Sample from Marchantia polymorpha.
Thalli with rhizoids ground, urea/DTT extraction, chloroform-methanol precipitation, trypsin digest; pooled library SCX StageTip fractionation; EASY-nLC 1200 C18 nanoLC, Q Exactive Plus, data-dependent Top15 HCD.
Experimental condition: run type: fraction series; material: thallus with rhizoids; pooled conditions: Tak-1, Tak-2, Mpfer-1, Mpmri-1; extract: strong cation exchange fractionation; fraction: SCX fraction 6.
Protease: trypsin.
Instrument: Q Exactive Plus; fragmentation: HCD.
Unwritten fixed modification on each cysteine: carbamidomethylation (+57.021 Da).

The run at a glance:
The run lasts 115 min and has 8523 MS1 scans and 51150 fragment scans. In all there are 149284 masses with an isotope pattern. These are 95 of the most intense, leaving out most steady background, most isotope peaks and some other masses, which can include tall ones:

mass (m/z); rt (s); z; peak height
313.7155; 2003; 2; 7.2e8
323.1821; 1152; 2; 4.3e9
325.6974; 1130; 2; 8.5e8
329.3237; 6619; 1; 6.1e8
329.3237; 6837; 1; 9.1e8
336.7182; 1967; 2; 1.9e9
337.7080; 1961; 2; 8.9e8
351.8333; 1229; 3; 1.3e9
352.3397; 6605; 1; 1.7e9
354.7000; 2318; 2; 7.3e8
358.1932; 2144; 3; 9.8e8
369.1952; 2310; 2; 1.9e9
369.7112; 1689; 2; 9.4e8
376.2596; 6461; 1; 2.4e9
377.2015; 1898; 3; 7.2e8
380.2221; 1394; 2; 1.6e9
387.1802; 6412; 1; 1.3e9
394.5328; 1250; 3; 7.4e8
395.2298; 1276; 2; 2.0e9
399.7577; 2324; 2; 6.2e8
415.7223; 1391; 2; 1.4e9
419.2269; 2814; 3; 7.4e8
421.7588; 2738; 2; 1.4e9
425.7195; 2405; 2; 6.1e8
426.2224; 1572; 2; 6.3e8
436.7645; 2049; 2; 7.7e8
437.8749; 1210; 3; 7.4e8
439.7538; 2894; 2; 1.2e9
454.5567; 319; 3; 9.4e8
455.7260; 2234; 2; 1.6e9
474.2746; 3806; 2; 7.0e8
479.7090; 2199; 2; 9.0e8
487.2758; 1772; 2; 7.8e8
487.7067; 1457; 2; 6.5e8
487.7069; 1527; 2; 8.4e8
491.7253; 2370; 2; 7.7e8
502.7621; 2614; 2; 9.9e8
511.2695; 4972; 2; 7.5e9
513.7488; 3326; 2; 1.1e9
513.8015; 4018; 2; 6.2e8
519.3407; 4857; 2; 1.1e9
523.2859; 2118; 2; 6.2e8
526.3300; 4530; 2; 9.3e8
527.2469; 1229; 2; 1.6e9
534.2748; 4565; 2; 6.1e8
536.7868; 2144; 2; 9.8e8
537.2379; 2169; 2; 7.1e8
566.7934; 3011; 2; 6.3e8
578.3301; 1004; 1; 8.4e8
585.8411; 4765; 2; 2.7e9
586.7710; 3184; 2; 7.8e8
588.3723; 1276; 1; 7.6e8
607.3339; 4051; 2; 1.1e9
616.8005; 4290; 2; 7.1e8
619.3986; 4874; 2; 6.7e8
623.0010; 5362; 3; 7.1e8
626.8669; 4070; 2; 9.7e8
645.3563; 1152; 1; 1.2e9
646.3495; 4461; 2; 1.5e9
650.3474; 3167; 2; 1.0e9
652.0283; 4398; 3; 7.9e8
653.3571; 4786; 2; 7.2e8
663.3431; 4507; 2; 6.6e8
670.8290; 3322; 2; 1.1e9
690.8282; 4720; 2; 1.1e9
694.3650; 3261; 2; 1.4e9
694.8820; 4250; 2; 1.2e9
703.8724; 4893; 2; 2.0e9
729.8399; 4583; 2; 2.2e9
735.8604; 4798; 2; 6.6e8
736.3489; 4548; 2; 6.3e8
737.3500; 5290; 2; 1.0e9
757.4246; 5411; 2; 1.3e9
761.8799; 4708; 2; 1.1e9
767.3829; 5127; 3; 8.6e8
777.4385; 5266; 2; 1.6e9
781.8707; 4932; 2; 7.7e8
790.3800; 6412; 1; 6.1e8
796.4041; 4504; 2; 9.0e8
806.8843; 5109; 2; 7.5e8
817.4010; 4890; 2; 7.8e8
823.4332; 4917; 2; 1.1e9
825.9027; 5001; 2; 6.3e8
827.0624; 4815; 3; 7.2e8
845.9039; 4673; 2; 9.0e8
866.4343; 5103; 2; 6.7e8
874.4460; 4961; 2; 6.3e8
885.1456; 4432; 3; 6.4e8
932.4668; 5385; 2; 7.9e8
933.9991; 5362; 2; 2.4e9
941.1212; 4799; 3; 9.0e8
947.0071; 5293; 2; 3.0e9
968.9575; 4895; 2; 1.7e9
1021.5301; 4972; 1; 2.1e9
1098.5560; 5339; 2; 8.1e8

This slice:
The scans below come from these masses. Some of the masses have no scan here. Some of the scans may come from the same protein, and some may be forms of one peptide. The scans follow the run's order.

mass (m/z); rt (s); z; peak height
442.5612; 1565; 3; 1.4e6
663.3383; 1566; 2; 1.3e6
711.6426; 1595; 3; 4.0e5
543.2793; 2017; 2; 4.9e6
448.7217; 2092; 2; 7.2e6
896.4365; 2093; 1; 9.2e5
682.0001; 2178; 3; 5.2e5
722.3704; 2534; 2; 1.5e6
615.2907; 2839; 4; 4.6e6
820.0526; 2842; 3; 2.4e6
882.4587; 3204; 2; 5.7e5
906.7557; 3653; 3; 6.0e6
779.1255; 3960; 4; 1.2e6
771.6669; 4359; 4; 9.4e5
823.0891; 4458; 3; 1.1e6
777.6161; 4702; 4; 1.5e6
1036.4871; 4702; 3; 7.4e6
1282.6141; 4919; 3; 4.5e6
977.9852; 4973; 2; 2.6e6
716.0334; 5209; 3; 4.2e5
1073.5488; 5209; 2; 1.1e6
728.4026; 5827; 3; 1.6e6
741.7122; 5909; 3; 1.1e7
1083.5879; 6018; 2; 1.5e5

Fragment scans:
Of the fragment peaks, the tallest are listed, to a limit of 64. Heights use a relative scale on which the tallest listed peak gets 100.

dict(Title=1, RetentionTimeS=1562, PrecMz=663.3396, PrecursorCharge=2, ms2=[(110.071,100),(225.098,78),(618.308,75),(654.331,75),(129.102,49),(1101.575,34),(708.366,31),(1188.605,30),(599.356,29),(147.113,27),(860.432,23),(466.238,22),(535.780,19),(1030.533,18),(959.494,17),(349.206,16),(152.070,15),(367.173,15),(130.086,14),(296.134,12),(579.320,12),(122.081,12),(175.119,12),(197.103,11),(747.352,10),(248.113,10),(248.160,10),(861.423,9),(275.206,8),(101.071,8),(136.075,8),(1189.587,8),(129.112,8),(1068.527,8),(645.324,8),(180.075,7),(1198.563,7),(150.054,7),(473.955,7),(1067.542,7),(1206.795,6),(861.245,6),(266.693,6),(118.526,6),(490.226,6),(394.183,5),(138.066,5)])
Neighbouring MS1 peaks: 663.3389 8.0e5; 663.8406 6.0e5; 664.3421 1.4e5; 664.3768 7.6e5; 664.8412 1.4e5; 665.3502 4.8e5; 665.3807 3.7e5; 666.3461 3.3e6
Marked peaks: [(147.113, "y1"), (248.160, "y2"), (349.206, "y3"), (618.308, "y6"), (747.352, "y7"), (860.432, "y8"), (959.494, "y9"), (1030.533, "y10"), (1101.575, "y11"), (1188.605, "y12"), (225.098, "b2"), (296.134, "b3"), (367.173, "b4"), (466.238, "b5"), (579.320, "b6"), (708.366, "b7"), (129.102, "y1-H2O"), (130.086, "y1-NH3"), (197.103, "a2"), (654.331, "precursor-H2O++"), (110.071, "H immonium")]
Potential peptides:
- HSAAVLEPGDTTK, almost certain

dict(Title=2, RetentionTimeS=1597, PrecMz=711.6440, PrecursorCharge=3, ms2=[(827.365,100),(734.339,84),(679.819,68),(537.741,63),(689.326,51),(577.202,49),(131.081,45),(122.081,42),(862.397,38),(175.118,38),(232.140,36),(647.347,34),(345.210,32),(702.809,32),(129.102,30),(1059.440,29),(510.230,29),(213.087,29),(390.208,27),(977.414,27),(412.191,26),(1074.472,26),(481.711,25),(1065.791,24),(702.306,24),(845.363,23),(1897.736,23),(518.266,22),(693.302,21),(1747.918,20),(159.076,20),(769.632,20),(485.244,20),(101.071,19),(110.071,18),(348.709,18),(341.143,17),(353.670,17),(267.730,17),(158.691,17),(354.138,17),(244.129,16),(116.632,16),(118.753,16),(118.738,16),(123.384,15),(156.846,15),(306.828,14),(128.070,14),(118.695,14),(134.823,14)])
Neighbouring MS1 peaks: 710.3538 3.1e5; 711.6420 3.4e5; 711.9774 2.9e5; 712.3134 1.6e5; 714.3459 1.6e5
Marked peaks: [(175.118, "y1"), (390.208, "y3"), (518.266, "y4"), (734.339, "y6"), (862.397, "y7"), (1074.472, "y9"), (537.741, "y9++"), (159.076, "b2"), (1059.440, "b10"), (131.081, "a2"), (341.143, "int. PDQ"), (354.138, "int. THD"), (101.071, "Q immonium"), (110.071, "H immonium")]
Potential peptides:
- SATMVTHDSEPDQSEQSQR, highly likely

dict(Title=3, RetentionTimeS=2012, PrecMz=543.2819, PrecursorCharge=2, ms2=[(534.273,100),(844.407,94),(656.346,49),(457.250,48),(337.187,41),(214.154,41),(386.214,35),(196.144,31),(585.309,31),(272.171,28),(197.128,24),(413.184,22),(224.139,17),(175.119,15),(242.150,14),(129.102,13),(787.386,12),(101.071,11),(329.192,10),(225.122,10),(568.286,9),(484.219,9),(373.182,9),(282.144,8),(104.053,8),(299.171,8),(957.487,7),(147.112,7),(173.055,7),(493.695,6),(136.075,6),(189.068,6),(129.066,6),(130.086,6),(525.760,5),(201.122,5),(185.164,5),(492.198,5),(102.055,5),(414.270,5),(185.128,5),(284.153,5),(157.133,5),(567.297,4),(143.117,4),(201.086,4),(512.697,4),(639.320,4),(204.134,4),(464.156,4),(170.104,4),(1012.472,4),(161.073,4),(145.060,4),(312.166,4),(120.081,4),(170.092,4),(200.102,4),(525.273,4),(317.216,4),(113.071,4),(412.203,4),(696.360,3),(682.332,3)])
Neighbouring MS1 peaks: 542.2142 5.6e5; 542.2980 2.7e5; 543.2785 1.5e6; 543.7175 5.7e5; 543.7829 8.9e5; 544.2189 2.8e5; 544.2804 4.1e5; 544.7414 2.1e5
Marked peaks: [(175.119, "y1"), (329.192, "y3"), (386.214, "y4"), (457.250, "y5"), (585.309, "y6"), (656.346, "y7"), (787.386, "y8"), (844.407, "y9"), (957.487, "y10"), (242.150, "b2"), (299.171, "b3"), (312.166, "y3-NH3"), (568.286, "y6-NH3"), (639.320, "y7-NH3"), (224.139, "b2-H2O"), (225.122, "b2-NH3"), (282.144, "b3-NH3"), (412.203, "b4-H2O"), (413.184, "b4-NH3"), (484.219, "b5-NH3"), (682.332, "b7-H2O"), (101.071, "a1"), (214.154, "a2"), (534.273, "precursor-H2O++"), (129.066, "int. AG"), (161.073, "int. GM-CO"), (189.068, "int. GM"), (200.102, "int. AQ"), (104.053, "M immonium")]
Potential peptides:
- QLGMAQAGPGR, almost certain

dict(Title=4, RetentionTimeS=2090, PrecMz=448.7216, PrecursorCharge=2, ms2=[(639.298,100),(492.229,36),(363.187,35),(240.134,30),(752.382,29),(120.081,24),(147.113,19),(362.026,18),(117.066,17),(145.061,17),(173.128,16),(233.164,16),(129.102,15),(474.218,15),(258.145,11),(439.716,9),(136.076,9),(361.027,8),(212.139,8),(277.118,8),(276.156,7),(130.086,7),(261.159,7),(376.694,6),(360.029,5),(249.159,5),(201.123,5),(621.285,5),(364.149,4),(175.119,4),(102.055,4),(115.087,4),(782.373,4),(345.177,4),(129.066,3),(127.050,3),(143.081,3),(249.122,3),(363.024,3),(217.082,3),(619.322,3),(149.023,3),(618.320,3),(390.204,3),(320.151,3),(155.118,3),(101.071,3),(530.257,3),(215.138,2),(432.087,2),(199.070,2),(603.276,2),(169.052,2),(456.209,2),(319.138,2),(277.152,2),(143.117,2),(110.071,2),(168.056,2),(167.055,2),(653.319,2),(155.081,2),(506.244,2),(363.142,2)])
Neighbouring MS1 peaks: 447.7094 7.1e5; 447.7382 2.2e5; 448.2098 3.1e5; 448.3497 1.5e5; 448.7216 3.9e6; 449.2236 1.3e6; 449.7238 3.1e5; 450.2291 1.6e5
Marked peaks: [(147.113, "y1"), (276.156, "y2"), (363.187, "y3"), (492.229, "y4"), (639.298, "y5"), (320.151, "y5++"), (752.382, "y6"), (376.694, "y6++"), (145.061, "b2"), (258.145, "b3"), (621.285, "b6"), (129.102, "y1-H2O"), (130.086, "y1-NH3"), (345.177, "y3-H2O"), (474.218, "y4-H2O"), (127.050, "b2-H2O"), (240.134, "b3-H2O"), (603.276, "b6-H2O"), (117.066, "a2"), (439.716, "precursor-H2O++"), (173.128, "int. SL-CO"), (199.070, "int. ES-H2O"), (201.123, "int. SL"), (217.082, "int. ES"), (233.164, "int. LF-CO"), (249.122, "int. FE-CO"), (261.159, "int. LF"), (277.118, "int. FE"), (364.149, "int. FES"), (390.204, "int. LFE"), (102.055, "E immonium"), (120.081, "F immonium")]
Potential peptides:
- GSLFESEK, almost certain

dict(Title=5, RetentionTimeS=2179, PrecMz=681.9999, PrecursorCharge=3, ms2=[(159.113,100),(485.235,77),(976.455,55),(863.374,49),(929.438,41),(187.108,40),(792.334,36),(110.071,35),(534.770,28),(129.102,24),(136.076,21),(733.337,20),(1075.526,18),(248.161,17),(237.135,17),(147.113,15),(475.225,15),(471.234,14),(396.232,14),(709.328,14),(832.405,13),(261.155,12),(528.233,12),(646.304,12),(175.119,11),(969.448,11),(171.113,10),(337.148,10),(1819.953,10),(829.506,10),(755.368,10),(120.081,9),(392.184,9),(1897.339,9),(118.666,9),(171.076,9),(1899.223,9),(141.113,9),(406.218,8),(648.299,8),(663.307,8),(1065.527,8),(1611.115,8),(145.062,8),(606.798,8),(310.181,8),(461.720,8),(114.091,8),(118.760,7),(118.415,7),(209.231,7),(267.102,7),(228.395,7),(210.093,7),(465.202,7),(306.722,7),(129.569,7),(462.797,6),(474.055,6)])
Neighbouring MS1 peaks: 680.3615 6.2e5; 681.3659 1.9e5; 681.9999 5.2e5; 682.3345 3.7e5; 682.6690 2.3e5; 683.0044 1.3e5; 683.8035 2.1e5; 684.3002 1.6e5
Marked peaks: [(147.113, "y1"), (261.155, "y3"), (792.334, "y8"), (863.374, "y9"), (976.455, "y10"), (1075.526, "y11"), (606.798, "y12++"), (929.438, "y18++"), (187.108, "b2"), (733.337, "b7"), (832.405, "b8"), (485.235, "b9++"), (534.770, "b10++"), (129.102, "y1-H2O"), (159.113, "a2"), (145.062, "int. GS"), (237.135, "int. VH"), (110.071, "H immonium")]
Potential peptides:
- SVSTDKDVHVIAGSEEEGGK, highly likely

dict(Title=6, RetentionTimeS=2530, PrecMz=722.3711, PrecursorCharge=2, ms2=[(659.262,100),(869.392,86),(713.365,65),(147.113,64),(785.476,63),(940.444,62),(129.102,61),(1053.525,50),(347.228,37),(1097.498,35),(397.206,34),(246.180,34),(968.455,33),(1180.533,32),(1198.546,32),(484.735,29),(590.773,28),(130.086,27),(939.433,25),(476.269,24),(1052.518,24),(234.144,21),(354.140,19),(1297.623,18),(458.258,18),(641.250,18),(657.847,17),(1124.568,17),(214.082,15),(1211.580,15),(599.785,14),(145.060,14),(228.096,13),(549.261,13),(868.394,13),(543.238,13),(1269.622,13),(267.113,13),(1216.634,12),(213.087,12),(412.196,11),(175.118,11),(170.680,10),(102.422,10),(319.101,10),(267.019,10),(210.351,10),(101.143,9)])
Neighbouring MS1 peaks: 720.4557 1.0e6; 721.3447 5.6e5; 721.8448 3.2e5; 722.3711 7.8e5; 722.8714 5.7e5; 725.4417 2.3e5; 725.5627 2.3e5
Marked peaks: [(147.113, "y1"), (246.180, "y2"), (347.228, "y3"), (476.269, "y4"), (785.476, "y7"), (657.847, "y11++"), (659.262, "b5"), (869.392, "b7"), (968.455, "b8"), (484.735, "b8++"), (1097.498, "b9"), (549.261, "b9++"), (1198.546, "b10"), (599.785, "b10++"), (1297.623, "b11"), (129.102, "y1-H2O"), (130.086, "y1-NH3"), (458.258, "y4-H2O"), (641.250, "b5-H2O"), (1180.533, "b10-H2O"), (590.773, "b10-H2O++"), (1269.622, "a11"), (713.365, "precursor-H2O++"), (213.087, "int. DP")]
Potential peptides:
- EREEDPIVETVK, almost certain

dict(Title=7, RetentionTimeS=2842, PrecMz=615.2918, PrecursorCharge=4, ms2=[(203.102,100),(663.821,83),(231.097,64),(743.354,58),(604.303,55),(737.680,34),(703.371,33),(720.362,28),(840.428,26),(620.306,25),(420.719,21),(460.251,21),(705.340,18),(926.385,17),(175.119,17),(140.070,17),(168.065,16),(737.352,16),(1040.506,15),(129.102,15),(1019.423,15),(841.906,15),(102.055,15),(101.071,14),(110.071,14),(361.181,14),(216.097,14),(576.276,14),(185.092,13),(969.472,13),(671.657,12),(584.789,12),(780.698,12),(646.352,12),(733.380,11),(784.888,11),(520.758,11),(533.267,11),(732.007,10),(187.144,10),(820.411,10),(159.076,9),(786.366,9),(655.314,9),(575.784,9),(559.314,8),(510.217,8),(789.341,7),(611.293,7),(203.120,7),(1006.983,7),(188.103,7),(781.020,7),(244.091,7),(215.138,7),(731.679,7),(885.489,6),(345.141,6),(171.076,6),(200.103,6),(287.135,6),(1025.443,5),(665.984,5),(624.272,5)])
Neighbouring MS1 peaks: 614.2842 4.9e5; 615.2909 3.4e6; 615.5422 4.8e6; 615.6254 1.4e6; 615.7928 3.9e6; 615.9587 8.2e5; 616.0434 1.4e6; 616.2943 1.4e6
Marked peaks: [(175.119, "y1"), (533.267, "y4"), (604.303, "y5"), (703.371, "y6"), (840.428, "y7"), (420.719, "y7++"), (969.472, "y8"), (1040.506, "y9"), (520.758, "y9++"), (584.789, "y10++"), (620.306, "y11++"), (663.821, "y12++"), (720.362, "y13++"), (784.888, "y14++"), (841.906, "y15++"), (1006.983, "y18++"), (671.657, "y18+++"), (705.340, "y19+++"), (743.354, "y20+++"), (786.366, "y21+++"), (231.097, "b2"), (345.141, "b3"), (1019.423, "b9"), (510.217, "b9++"), (287.135, "y2-NH3"), (575.784, "y10-H2O++"), (576.276, "y10-NH3++"), (655.314, "y12-NH3++"), (203.102, "a2"), (159.076, "int. SA"), (188.103, "int. NT-CO"), (200.103, "int. AQ"), (216.097, "int. NT"), (244.091, "int. EN"), (101.071, "Q immonium"), (102.055, "E immonium"), (110.071, "H immonium")]
Potential peptides:
- TENTSDKNELSAQAEHVATQER, almost certain

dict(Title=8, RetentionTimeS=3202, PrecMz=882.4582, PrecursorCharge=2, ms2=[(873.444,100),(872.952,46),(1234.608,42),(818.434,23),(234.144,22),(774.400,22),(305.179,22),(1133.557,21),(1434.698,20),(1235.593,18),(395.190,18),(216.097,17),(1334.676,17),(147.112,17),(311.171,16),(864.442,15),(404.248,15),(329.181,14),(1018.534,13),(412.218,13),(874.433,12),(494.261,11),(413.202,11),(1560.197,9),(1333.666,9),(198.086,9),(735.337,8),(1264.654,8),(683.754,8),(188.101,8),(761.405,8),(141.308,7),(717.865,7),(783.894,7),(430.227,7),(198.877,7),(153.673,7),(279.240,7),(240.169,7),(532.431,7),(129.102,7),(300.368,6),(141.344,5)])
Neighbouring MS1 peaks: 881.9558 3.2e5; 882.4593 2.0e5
Marked peaks: [(147.112, "y1"), (234.144, "y2"), (305.179, "y3"), (404.248, "y4"), (761.405, "y7"), (1018.534, "y9"), (1133.557, "y10"), (1234.608, "y11"), (1333.666, "y12"), (717.865, "y13++"), (774.400, "y14++"), (216.097, "b2"), (329.181, "b3"), (430.227, "b4"), (129.102, "y1-H2O"), (198.086, "b2-H2O"), (311.171, "b3-H2O"), (412.218, "b4-H2O"), (413.202, "b4-NH3"), (188.101, "a2"), (872.952, "precursor-H2O++"), (873.444, "precursor-NH3++"), (1334.676, "y12 isotope")]
Potential peptides:
- QSLTVTDEKVEEVASK selected as M+1, almost certain

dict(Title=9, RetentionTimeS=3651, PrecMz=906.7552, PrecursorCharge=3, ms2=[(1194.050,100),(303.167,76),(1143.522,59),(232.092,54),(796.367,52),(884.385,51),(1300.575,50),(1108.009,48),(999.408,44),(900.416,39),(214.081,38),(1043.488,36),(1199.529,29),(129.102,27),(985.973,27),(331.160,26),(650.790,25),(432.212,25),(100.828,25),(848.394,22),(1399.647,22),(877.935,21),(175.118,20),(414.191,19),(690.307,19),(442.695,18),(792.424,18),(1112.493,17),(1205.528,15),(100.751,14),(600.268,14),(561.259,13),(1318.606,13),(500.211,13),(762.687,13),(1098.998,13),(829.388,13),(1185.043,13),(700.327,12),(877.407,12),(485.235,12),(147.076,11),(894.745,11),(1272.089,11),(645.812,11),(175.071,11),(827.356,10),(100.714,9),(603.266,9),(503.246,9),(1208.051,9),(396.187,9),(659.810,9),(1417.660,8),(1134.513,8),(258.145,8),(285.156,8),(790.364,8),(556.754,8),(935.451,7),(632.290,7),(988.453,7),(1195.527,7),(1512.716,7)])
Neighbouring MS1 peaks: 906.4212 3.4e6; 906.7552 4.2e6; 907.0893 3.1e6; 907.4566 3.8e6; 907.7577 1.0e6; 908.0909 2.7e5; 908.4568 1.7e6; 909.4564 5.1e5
Marked peaks: [(175.118, "y1"), (561.259, "y4"), (690.307, "y5"), (827.356, "y6"), (414.191, "y6++"), (884.385, "y7"), (442.695, "y7++"), (999.408, "y8"), (500.211, "y8++"), (1112.493, "y9"), (556.754, "y9++"), (1199.529, "y10"), (600.268, "y10++"), (1300.575, "y11"), (650.790, "y11++"), (1399.647, "y12"), (700.327, "y12++"), (1512.716, "y13"), (877.935, "y15++"), (935.451, "y16++"), (985.973, "y17++"), (1043.488, "y18++"), (1108.009, "y19++"), (1194.050, "y21++"), (829.388, "y22+++"), (848.394, "y23+++"), (877.407, "y24+++"), (175.071, "b2"), (232.092, "b3"), (331.160, "b4"), (432.212, "b5"), (503.246, "b6"), (632.290, "b7"), (1205.528, "b12"), (603.266, "b12++"), (1318.606, "b13"), (659.810, "b13++"), (1143.522, "b22++"), (1208.051, "b23++"), (1098.998, "y19-H2O++"), (1185.043, "y21-H2O++"), (214.081, "b3-H2O"), (485.235, "b6-H2O"), (1134.513, "b22-H2O++"), (147.076, "a2"), (303.167, "a4"), (900.416, "precursor-H2O+++"), (258.145, "int. GVT")]
Potential peptides:
- SSGVTAEDTDKNIVTSLDGHEEEQR selected as M+1, almost certain

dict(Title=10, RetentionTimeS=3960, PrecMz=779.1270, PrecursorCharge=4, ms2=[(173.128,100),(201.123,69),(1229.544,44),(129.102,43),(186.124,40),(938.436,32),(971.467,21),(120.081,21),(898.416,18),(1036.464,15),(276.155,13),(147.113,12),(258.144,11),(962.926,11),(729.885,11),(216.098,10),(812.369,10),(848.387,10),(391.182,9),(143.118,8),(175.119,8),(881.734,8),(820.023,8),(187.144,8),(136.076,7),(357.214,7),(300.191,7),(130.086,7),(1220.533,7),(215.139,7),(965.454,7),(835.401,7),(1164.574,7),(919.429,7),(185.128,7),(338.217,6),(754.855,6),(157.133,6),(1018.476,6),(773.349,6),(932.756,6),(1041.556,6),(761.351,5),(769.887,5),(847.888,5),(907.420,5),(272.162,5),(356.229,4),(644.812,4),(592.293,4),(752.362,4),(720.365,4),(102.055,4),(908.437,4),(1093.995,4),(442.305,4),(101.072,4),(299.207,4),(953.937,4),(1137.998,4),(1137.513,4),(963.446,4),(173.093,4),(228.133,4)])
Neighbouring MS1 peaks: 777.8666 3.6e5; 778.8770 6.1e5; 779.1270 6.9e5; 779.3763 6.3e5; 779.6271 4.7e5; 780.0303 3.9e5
Marked peaks: [(147.113, "y1"), (276.155, "y2"), (391.182, "y3"), (1164.574, "y10"), (754.855, "y13++"), (812.369, "y14++"), (847.888, "y15++"), (898.416, "y16++"), (962.926, "y17++"), (1229.544, "y22++"), (820.023, "y22+++"), (881.734, "y24+++"), (919.429, "y25+++"), (938.436, "y26+++"), (971.467, "y27+++"), (201.123, "b2"), (300.191, "b3"), (357.214, "b4"), (1041.556, "b11"), (129.102, "y1-H2O"), (130.086, "y1-NH3"), (258.144, "y2-H2O"), (1018.476, "y9-H2O"), (953.937, "y17-H2O++"), (1220.533, "y22-H2O++"), (173.128, "a2"), (173.093, "int. TA"), (186.124, "int. GK"), (216.098, "int. SQ"), (228.133, "int. GLG"), (299.207, "int. LGK"), (356.229, "int. GLGK"), (101.072, "Q immonium"), (102.055, "E immonium"), (120.081, "F immonium"), (848.387, "y15++ isotope")]
Potential peptides:
- SLVGLGKPSSDFETADESQKESTQSIDEK selected as M+1, almost certain

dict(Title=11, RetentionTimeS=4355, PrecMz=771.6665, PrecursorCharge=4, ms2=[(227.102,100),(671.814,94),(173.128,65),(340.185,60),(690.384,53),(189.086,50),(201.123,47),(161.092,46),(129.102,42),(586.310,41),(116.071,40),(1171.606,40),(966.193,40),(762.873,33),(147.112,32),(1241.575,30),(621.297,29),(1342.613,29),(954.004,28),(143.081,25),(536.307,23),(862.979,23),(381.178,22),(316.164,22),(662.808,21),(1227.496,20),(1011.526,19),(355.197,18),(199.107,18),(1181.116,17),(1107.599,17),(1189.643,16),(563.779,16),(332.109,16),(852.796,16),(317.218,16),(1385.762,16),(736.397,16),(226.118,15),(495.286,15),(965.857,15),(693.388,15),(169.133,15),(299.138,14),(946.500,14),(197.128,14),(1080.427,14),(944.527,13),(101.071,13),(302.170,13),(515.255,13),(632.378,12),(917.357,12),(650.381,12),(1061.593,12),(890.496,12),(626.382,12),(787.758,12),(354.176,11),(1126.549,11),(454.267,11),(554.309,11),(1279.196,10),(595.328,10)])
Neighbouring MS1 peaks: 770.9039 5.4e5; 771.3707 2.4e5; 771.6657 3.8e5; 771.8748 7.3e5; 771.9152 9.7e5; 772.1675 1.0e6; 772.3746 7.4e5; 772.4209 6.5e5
Marked peaks: [(147.112, "y1"), (381.178, "y3"), (690.384, "y6"), (946.500, "y8"), (1171.606, "y10"), (586.310, "y10++"), (954.004, "y17++"), (852.796, "y23+++"), (890.496, "y24+++"), (965.857, "y26+++"), (189.086, "b2"), (129.102, "y1-H2O"), (626.382, "y6-CH4SO"), (554.309, "y10-CH4SO++"), (161.092, "a2"), (340.185, "int. PEI"), (354.176, "int. QPQ"), (355.197, "int. PEK"), (454.267, "int. VPEK"), (536.307, "int. PEIPV"), (650.381, "int. PVPEKV"), (101.071, "Q immonium"), (966.193, "y26+++ isotope")]
Potential peptides:
- STPEIPVPEKVPAKDPVQPQQQPLVSM(ox)K, highly likely

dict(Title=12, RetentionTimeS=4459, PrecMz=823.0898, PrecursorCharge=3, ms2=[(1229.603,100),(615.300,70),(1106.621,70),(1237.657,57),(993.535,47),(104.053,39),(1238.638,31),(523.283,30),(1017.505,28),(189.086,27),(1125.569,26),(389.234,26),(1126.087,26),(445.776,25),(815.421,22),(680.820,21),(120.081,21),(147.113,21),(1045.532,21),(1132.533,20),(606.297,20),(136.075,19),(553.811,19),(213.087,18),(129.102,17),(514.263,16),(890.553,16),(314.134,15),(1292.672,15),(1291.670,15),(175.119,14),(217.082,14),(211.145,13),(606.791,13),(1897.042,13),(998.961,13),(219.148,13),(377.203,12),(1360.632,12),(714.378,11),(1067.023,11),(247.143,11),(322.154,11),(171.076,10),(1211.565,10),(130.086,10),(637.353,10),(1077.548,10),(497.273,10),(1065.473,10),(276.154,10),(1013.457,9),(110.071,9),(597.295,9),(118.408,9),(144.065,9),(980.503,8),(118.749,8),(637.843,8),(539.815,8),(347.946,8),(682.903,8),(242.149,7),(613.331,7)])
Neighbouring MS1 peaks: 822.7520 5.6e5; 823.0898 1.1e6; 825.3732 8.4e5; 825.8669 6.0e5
Marked peaks: [(147.113, "y1"), (276.154, "y2"), (377.203, "y3"), (514.263, "y4"), (613.331, "y5"), (714.378, "y6"), (815.421, "y7"), (1017.505, "y9"), (1132.533, "y10"), (1229.603, "y11"), (615.300, "y11++"), (1360.632, "y12"), (680.820, "y12++"), (217.082, "b2"), (314.134, "b3"), (993.535, "b9"), (497.273, "b9++"), (1106.621, "b10"), (553.811, "b10++"), (1237.657, "b11"), (1045.532, "b19++"), (129.102, "y1-H2O"), (130.086, "y1-NH3"), (606.297, "y11-H2O++"), (606.791, "y11-NH3++"), (189.086, "a2"), (211.145, "int. PL"), (213.087, "int. PD"), (104.053, "M immonium"), (110.071, "H immonium")]
Potential peptides:
- DTPLARPEIIMPDTTTTVHTEK selected as M+1, almost certain

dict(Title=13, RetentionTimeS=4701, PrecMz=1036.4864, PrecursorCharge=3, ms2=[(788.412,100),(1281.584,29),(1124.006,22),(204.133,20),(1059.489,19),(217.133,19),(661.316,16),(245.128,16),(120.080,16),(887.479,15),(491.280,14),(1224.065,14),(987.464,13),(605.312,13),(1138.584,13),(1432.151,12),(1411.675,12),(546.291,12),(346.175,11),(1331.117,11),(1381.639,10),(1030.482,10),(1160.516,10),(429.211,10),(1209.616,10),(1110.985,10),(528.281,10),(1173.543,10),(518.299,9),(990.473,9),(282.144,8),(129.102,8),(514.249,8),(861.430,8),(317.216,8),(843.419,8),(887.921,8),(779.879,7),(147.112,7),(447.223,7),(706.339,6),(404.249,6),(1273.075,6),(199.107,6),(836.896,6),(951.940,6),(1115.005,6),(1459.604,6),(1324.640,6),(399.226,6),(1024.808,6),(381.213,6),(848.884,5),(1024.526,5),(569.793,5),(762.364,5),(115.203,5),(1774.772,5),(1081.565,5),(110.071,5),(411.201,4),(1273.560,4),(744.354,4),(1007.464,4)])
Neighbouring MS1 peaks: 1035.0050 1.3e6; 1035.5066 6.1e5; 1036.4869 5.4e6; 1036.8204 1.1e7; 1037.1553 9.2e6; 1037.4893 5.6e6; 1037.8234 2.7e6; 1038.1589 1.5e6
Marked peaks: [(147.112, "y1"), (204.133, "y2"), (317.216, "y3"), (404.249, "y4"), (491.280, "y5"), (788.412, "y8"), (887.479, "y9"), (1081.565, "y11"), (1138.584, "y12"), (569.793, "y12++"), (1209.616, "y13"), (605.312, "y13++"), (1324.640, "y14"), (1411.675, "y15"), (706.339, "y15++"), (779.879, "y16++"), (836.896, "y17++"), (951.940, "y19++"), (1059.489, "y21++"), (1124.006, "y22++"), (1173.543, "y23++"), (1224.065, "y24++"), (1281.584, "y25++"), (1331.117, "y26++"), (1381.639, "y27++"), (1432.151, "y28++"), (987.464, "y29+++"), (245.128, "b2"), (346.175, "b3"), (447.223, "b4"), (546.291, "b5"), (661.316, "b6"), (762.364, "b7"), (861.430, "b8"), (990.473, "b9"), (1110.985, "b21++"), (1160.516, "b22++"), (129.102, "y1-H2O"), (1007.464, "y20-NH3++"), (1115.005, "y22-H2O++"), (1273.075, "y25-NH3++"), (429.211, "b4-H2O"), (528.281, "b5-H2O"), (744.354, "b7-H2O"), (843.419, "b8-H2O"), (217.133, "a2"), (518.299, "a5"), (1030.482, "precursor-H2O+++"), (199.107, "int. PT"), (514.249, "int. PTTVD"), (110.071, "H immonium"), (120.080, "F immonium")]
Potential peptides:
- FPTTVDTVESQETNFSDAGGHVPAESSLGK, almost certain

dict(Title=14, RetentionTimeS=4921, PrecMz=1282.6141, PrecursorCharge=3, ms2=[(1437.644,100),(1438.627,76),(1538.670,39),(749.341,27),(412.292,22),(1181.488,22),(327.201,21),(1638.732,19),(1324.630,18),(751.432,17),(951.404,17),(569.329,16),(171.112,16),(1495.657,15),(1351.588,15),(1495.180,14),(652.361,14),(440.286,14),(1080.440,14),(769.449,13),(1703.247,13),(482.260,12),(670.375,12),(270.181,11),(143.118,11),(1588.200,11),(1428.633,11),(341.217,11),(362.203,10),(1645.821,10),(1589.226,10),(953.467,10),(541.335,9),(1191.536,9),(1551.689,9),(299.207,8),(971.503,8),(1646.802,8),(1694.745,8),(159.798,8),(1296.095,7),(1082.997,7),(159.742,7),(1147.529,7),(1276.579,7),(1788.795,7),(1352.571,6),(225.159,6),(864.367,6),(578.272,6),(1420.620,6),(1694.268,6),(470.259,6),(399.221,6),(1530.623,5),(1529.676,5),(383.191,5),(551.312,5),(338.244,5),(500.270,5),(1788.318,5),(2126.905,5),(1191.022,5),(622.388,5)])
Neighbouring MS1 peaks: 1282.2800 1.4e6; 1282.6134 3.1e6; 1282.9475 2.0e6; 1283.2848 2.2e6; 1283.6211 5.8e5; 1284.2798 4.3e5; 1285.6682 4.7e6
Marked peaks: [(362.203, "y4"), (578.272, "y6"), (749.341, "y8"), (864.367, "y9"), (951.404, "y10"), (1080.440, "y11"), (1181.488, "y12"), (1351.588, "y14"), (1438.627, "y15"), (1551.689, "y16"), (1082.997, "y21++"), (1147.529, "y22++"), (1191.022, "y23++"), (1296.095, "y25++"), (1324.630, "y26++"), (1437.644, "y28++"), (1495.180, "y29++"), (1538.670, "y30++"), (1588.200, "y31++"), (1638.732, "y32++"), (1703.247, "y33++"), (1788.318, "y35++"), (171.112, "b2"), (270.181, "b3"), (327.201, "b4"), (440.286, "b5"), (569.329, "b6"), (670.375, "b7"), (769.449, "b8"), (971.503, "b10"), (1420.620, "y15-H2O"), (1428.633, "y28-H2O++"), (1529.676, "y30-H2O++"), (1694.268, "y33-H2O++"), (1694.745, "y33-NH3++"), (551.312, "b6-H2O"), (652.361, "b7-H2O"), (751.432, "b8-H2O"), (953.467, "b19-H2O++"), (143.118, "a2"), (299.207, "a4"), (412.292, "a5"), (541.335, "a6"), (1276.579, "precursor-NH3+++"), (399.221, "int. VGLE")]
Potential peptides:
- GLVGLETVSDPEGPLSEKDQNQISGLTESDGNSEGSAK selected as M+1, almost certain

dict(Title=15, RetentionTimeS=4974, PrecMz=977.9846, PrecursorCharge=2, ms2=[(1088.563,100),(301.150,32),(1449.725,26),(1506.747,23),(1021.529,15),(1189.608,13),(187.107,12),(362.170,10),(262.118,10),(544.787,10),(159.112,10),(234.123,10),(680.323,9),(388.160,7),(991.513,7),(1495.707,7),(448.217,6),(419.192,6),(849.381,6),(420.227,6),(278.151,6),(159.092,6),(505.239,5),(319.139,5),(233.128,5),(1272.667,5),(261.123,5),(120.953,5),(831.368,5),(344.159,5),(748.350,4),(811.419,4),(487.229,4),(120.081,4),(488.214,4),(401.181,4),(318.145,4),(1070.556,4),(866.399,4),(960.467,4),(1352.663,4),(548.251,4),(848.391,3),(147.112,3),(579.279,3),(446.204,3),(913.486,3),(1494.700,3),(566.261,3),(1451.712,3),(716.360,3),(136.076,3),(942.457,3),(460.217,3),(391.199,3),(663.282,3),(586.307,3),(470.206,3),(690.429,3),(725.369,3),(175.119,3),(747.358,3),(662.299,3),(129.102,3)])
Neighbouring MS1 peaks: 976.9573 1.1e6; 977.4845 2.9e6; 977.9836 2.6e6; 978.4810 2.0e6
Marked peaks: [(147.112, "y1"), (278.151, "y2"), (579.279, "y5"), (680.323, "y6"), (991.513, "y9"), (1088.563, "y10"), (544.787, "y10++"), (1189.608, "y11"), (1352.663, "y12"), (1449.725, "y13"), (725.369, "y13++"), (1506.747, "y14"), (187.107, "b2"), (301.150, "b3"), (448.217, "b4"), (505.239, "b5"), (866.399, "b8"), (129.102, "y1-H2O"), (261.123, "y2-NH3"), (460.217, "y4-H2O"), (1070.556, "y10-H2O"), (586.307, "y11-H2O++"), (716.360, "y13-H2O++"), (487.229, "b5-H2O"), (488.214, "b5-NH3"), (848.391, "b8-H2O"), (849.381, "b8-NH3"), (159.112, "a2"), (234.123, "int. NF-CO"), (262.118, "int. NF"), (318.145, "int. GPY"), (319.139, "int. NFG"), (344.159, "int. PYT-H2O"), (362.170, "int. PYT"), (419.192, "int. GPYT"), (120.081, "F immonium"), (136.076, "Y immonium")]
Potential peptides:
- SVNFGPYTPPTITTAEMK selected as M+1, almost certain

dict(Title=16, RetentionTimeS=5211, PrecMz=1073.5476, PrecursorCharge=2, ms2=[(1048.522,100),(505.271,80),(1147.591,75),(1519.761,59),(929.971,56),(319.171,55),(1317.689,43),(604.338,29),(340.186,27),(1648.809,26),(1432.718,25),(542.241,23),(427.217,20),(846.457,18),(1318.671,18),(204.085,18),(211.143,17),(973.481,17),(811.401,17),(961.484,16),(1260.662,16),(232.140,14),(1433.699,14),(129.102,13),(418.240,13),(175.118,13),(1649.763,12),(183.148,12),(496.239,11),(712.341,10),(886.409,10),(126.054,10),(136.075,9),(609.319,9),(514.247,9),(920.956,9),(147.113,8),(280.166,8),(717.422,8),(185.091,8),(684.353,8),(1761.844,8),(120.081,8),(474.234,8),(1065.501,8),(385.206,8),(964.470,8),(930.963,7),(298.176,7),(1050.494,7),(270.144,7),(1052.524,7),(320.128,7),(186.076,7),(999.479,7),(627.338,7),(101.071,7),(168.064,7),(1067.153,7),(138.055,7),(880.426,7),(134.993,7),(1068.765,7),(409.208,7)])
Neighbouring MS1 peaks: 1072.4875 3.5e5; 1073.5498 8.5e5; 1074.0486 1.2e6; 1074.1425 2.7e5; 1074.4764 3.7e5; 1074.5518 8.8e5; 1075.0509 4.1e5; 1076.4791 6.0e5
Marked peaks: [(175.118, "y1"), (232.140, "y2"), (319.171, "y3"), (418.240, "y4"), (505.271, "y5"), (604.338, "y6"), (717.422, "y7"), (846.457, "y8"), (961.484, "y9"), (1048.522, "y10"), (1147.591, "y11"), (1260.662, "y12"), (1317.689, "y13"), (1432.718, "y14"), (1519.761, "y15"), (1648.809, "y16"), (929.971, "y18++"), (973.481, "y19++"), (385.206, "b4"), (627.338, "b6"), (886.409, "b9"), (920.956, "y18-H2O++"), (964.470, "y19-H2O++"), (270.144, "b3-H2O"), (609.319, "b6-H2O"), (183.148, "int. PL-CO"), (185.091, "int. SP"), (211.143, "int. PL"), (280.166, "int. SPL-H2O"), (298.176, "int. SPL"), (340.186, "int. PLE"), (427.217, "int. SPLE"), (542.241, "int. PLESD")]
Potential peptides:
- LSSPLESDGLVSDELVSVSGR, almost certain

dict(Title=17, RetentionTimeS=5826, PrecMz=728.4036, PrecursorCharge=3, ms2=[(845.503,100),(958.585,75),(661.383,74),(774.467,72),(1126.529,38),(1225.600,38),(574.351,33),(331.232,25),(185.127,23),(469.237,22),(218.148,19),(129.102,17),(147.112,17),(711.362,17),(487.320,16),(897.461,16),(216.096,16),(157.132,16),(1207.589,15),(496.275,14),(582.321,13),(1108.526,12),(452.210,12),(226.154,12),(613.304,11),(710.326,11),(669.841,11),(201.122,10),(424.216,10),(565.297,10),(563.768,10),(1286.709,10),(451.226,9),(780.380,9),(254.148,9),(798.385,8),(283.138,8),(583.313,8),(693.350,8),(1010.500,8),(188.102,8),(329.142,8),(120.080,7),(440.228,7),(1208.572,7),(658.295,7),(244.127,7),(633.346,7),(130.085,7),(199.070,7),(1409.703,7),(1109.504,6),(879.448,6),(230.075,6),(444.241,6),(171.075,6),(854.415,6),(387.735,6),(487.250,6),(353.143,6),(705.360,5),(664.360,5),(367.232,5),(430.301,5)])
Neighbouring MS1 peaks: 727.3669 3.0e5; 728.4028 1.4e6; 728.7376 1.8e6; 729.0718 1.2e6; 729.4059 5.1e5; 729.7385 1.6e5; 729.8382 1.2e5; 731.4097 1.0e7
Marked peaks: [(147.112, "y1"), (218.148, "y2"), (331.232, "y3"), (430.301, "y4"), (487.320, "y5"), (574.351, "y6"), (661.383, "y7"), (774.467, "y8"), (387.735, "y8++"), (845.503, "y9"), (958.585, "y10"), (216.096, "b2"), (469.237, "b5"), (582.321, "b6"), (711.362, "b7"), (798.385, "b8"), (897.461, "b9"), (1126.529, "b12"), (1225.600, "b13"), (129.102, "y1-H2O"), (130.085, "y1-NH3"), (201.122, "y2-NH3"), (199.070, "b2-NH3"), (353.143, "b4-NH3"), (451.226, "b5-H2O"), (452.210, "b5-NH3"), (565.297, "b6-NH3"), (693.350, "b7-H2O"), (780.380, "b8-H2O"), (879.448, "b9-H2O"), (1108.526, "b12-H2O"), (1109.504, "b12-NH3"), (1207.589, "b13-H2O"), (1208.572, "b13-NH3"), (188.102, "a2"), (157.132, "int. IA-CO"), (185.127, "int. IA"), (230.075, "int. GDG"), (244.127, "int. SVG"), (254.148, "int. PGV"), (329.142, "int. VGDG"), (367.232, "int. PGVL"), (496.275, "int. PGVLE")]
Potential peptides:
- QSPGVLESVGDGVIALSSGVLAK, almost certain

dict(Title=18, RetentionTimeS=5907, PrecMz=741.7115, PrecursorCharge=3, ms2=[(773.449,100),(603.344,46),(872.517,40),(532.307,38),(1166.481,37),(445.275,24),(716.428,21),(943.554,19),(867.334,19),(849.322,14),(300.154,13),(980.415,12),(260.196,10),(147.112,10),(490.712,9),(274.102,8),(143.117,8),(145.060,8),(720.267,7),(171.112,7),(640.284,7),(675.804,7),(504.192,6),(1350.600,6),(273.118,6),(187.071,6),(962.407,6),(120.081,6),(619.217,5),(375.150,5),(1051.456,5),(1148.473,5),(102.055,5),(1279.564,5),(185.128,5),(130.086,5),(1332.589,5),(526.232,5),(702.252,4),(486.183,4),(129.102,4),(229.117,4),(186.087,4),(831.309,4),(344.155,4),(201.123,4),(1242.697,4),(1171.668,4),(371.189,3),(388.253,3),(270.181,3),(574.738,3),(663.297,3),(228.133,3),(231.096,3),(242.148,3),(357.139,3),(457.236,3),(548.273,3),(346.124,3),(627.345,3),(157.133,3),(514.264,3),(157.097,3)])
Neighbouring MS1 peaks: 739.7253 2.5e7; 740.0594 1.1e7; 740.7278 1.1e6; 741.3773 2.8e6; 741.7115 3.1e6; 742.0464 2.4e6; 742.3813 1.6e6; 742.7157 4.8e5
Marked peaks: no assignments
Potential peptides: no reliable match

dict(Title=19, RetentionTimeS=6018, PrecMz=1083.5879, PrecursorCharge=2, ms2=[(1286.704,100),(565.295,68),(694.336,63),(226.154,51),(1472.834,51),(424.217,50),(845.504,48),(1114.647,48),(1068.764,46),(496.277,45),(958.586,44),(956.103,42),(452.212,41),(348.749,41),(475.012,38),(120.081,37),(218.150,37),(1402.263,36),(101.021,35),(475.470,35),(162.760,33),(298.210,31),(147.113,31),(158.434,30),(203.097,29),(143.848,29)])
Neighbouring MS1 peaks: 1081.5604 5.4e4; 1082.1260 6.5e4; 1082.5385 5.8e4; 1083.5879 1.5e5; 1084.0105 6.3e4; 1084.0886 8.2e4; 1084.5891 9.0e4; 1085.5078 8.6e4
Relative to scan 17, this peptide measures about 17.03 Da lighter. Recurring here: scan 17's y1, y2, y9 and y10. Moved by the same mass: that scan's b5 to 452.212, b6 to 565.295, b7 to 694.336.
Marked peaks: [(147.113, "y1"), (218.150, "y2"), (845.504, "y9"), (958.586, "y10"), (1472.834, "y16"), (452.212, "b5"), (565.295, "b6"), (694.336, "b7"), (424.217, "a5"), (298.210, "int. IAL"), (496.277, "int. PGVLE")]
Potential peptides:
- (pyro)-QSPGVLESVGDGVIALSSGVLAK, highly likely

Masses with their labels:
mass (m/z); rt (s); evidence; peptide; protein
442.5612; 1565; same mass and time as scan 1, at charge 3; HSAAVLEPGDTTK; Uncharacterized protein (A0A176VCA7)
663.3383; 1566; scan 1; HSAAVLEPGDTTK; Uncharacterized protein (A0A176VCA7)
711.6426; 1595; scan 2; SATMVTHDSEPDQSEQSQR; Uncharacterized protein (A0A176VCA7)
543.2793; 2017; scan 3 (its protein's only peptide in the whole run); QLGMAQAGPGR; RRM domain-containing protein (A0A176WDG9) (rests on one peptide)
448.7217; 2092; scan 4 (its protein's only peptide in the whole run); GSLFESEK; NAD(P)-binding domain-containing protein (A0A176W677) (rests on one peptide)
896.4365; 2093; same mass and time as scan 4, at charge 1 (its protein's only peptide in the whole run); GSLFESEK; NAD(P)-binding domain-containing protein (A0A176W677) (rests on one peptide)
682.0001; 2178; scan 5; SVSTDKDVHVIAGSEEEGGK; Uncharacterized protein (A0A176VCA7)
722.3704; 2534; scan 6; EREEDPIVETVK; Uncharacterized protein (A0A176VCA7)
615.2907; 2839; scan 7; TENTSDKNELSAQAEHVATQER; Uncharacterized protein (A0A176VCA7)
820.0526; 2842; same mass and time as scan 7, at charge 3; TENTSDKNELSAQAEHVATQER; Uncharacterized protein (A0A176VCA7)
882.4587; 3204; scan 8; QSLTVTDEKVEEVASK selected as M+1; Uncharacterized protein (A0A176VCA7)
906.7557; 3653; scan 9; SSGVTAEDTDKNIVTSLDGHEEEQR selected as M+1; Uncharacterized protein (A0A176VCA7)
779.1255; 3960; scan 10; SLVGLGKPSSDFETADESQKESTQSIDEK selected as M+1; Uncharacterized protein (A0A176VCA7)
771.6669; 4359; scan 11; STPEIPVPEKVPAKDPVQPQQQPLVSM(ox)K; Uncharacterized protein (A0A176VCA7)
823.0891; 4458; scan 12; DTPLARPEIIMPDTTTTVHTEK selected as M+1; Uncharacterized protein (A0A176VCA7)
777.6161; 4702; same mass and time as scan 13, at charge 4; FPTTVDTVESQETNFSDAGGHVPAESSLGK; Uncharacterized protein (A0A176VCA7)
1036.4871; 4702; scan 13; FPTTVDTVESQETNFSDAGGHVPAESSLGK; Uncharacterized protein (A0A176VCA7)
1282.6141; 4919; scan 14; GLVGLETVSDPEGPLSEKDQNQISGLTESDGNSEGSAK selected as M+1; Uncharacterized protein (A0A176VCA7)
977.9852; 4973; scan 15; SVNFGPYTPPTITTAEMK selected as M+1; Uncharacterized protein (A0A176VCA7)
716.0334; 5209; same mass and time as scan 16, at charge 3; LSSPLESDGLVSDELVSVSGR; Uncharacterized protein (A0A176VCA7)
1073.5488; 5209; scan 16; LSSPLESDGLVSDELVSVSGR; Uncharacterized protein (A0A176VCA7)
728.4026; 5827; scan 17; QSPGVLESVGDGVIALSSGVLAK; Uncharacterized protein (A0A176VCA7)
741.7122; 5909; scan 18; unlabelled; -
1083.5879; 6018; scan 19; (pyro)-QSPGVLESVGDGVIALSSGVLAK; Uncharacterized protein (A0A176VCA7)

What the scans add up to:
- Scans 1, 2, 5, 6, 7, 8, 9, 10, 11, 12, 13, 14, 15, 16, 17 and 19: 15 peptides of Uncharacterized protein (AXG93_163s1270, A0A176VCA7). These scans cover residues 151-169, 200-220, 319-363, 438-460, 484-496, 516-537, 545-556, 594-631, 746-761, 788-817, 857-907 and 1303-1348 of its 1384 residues.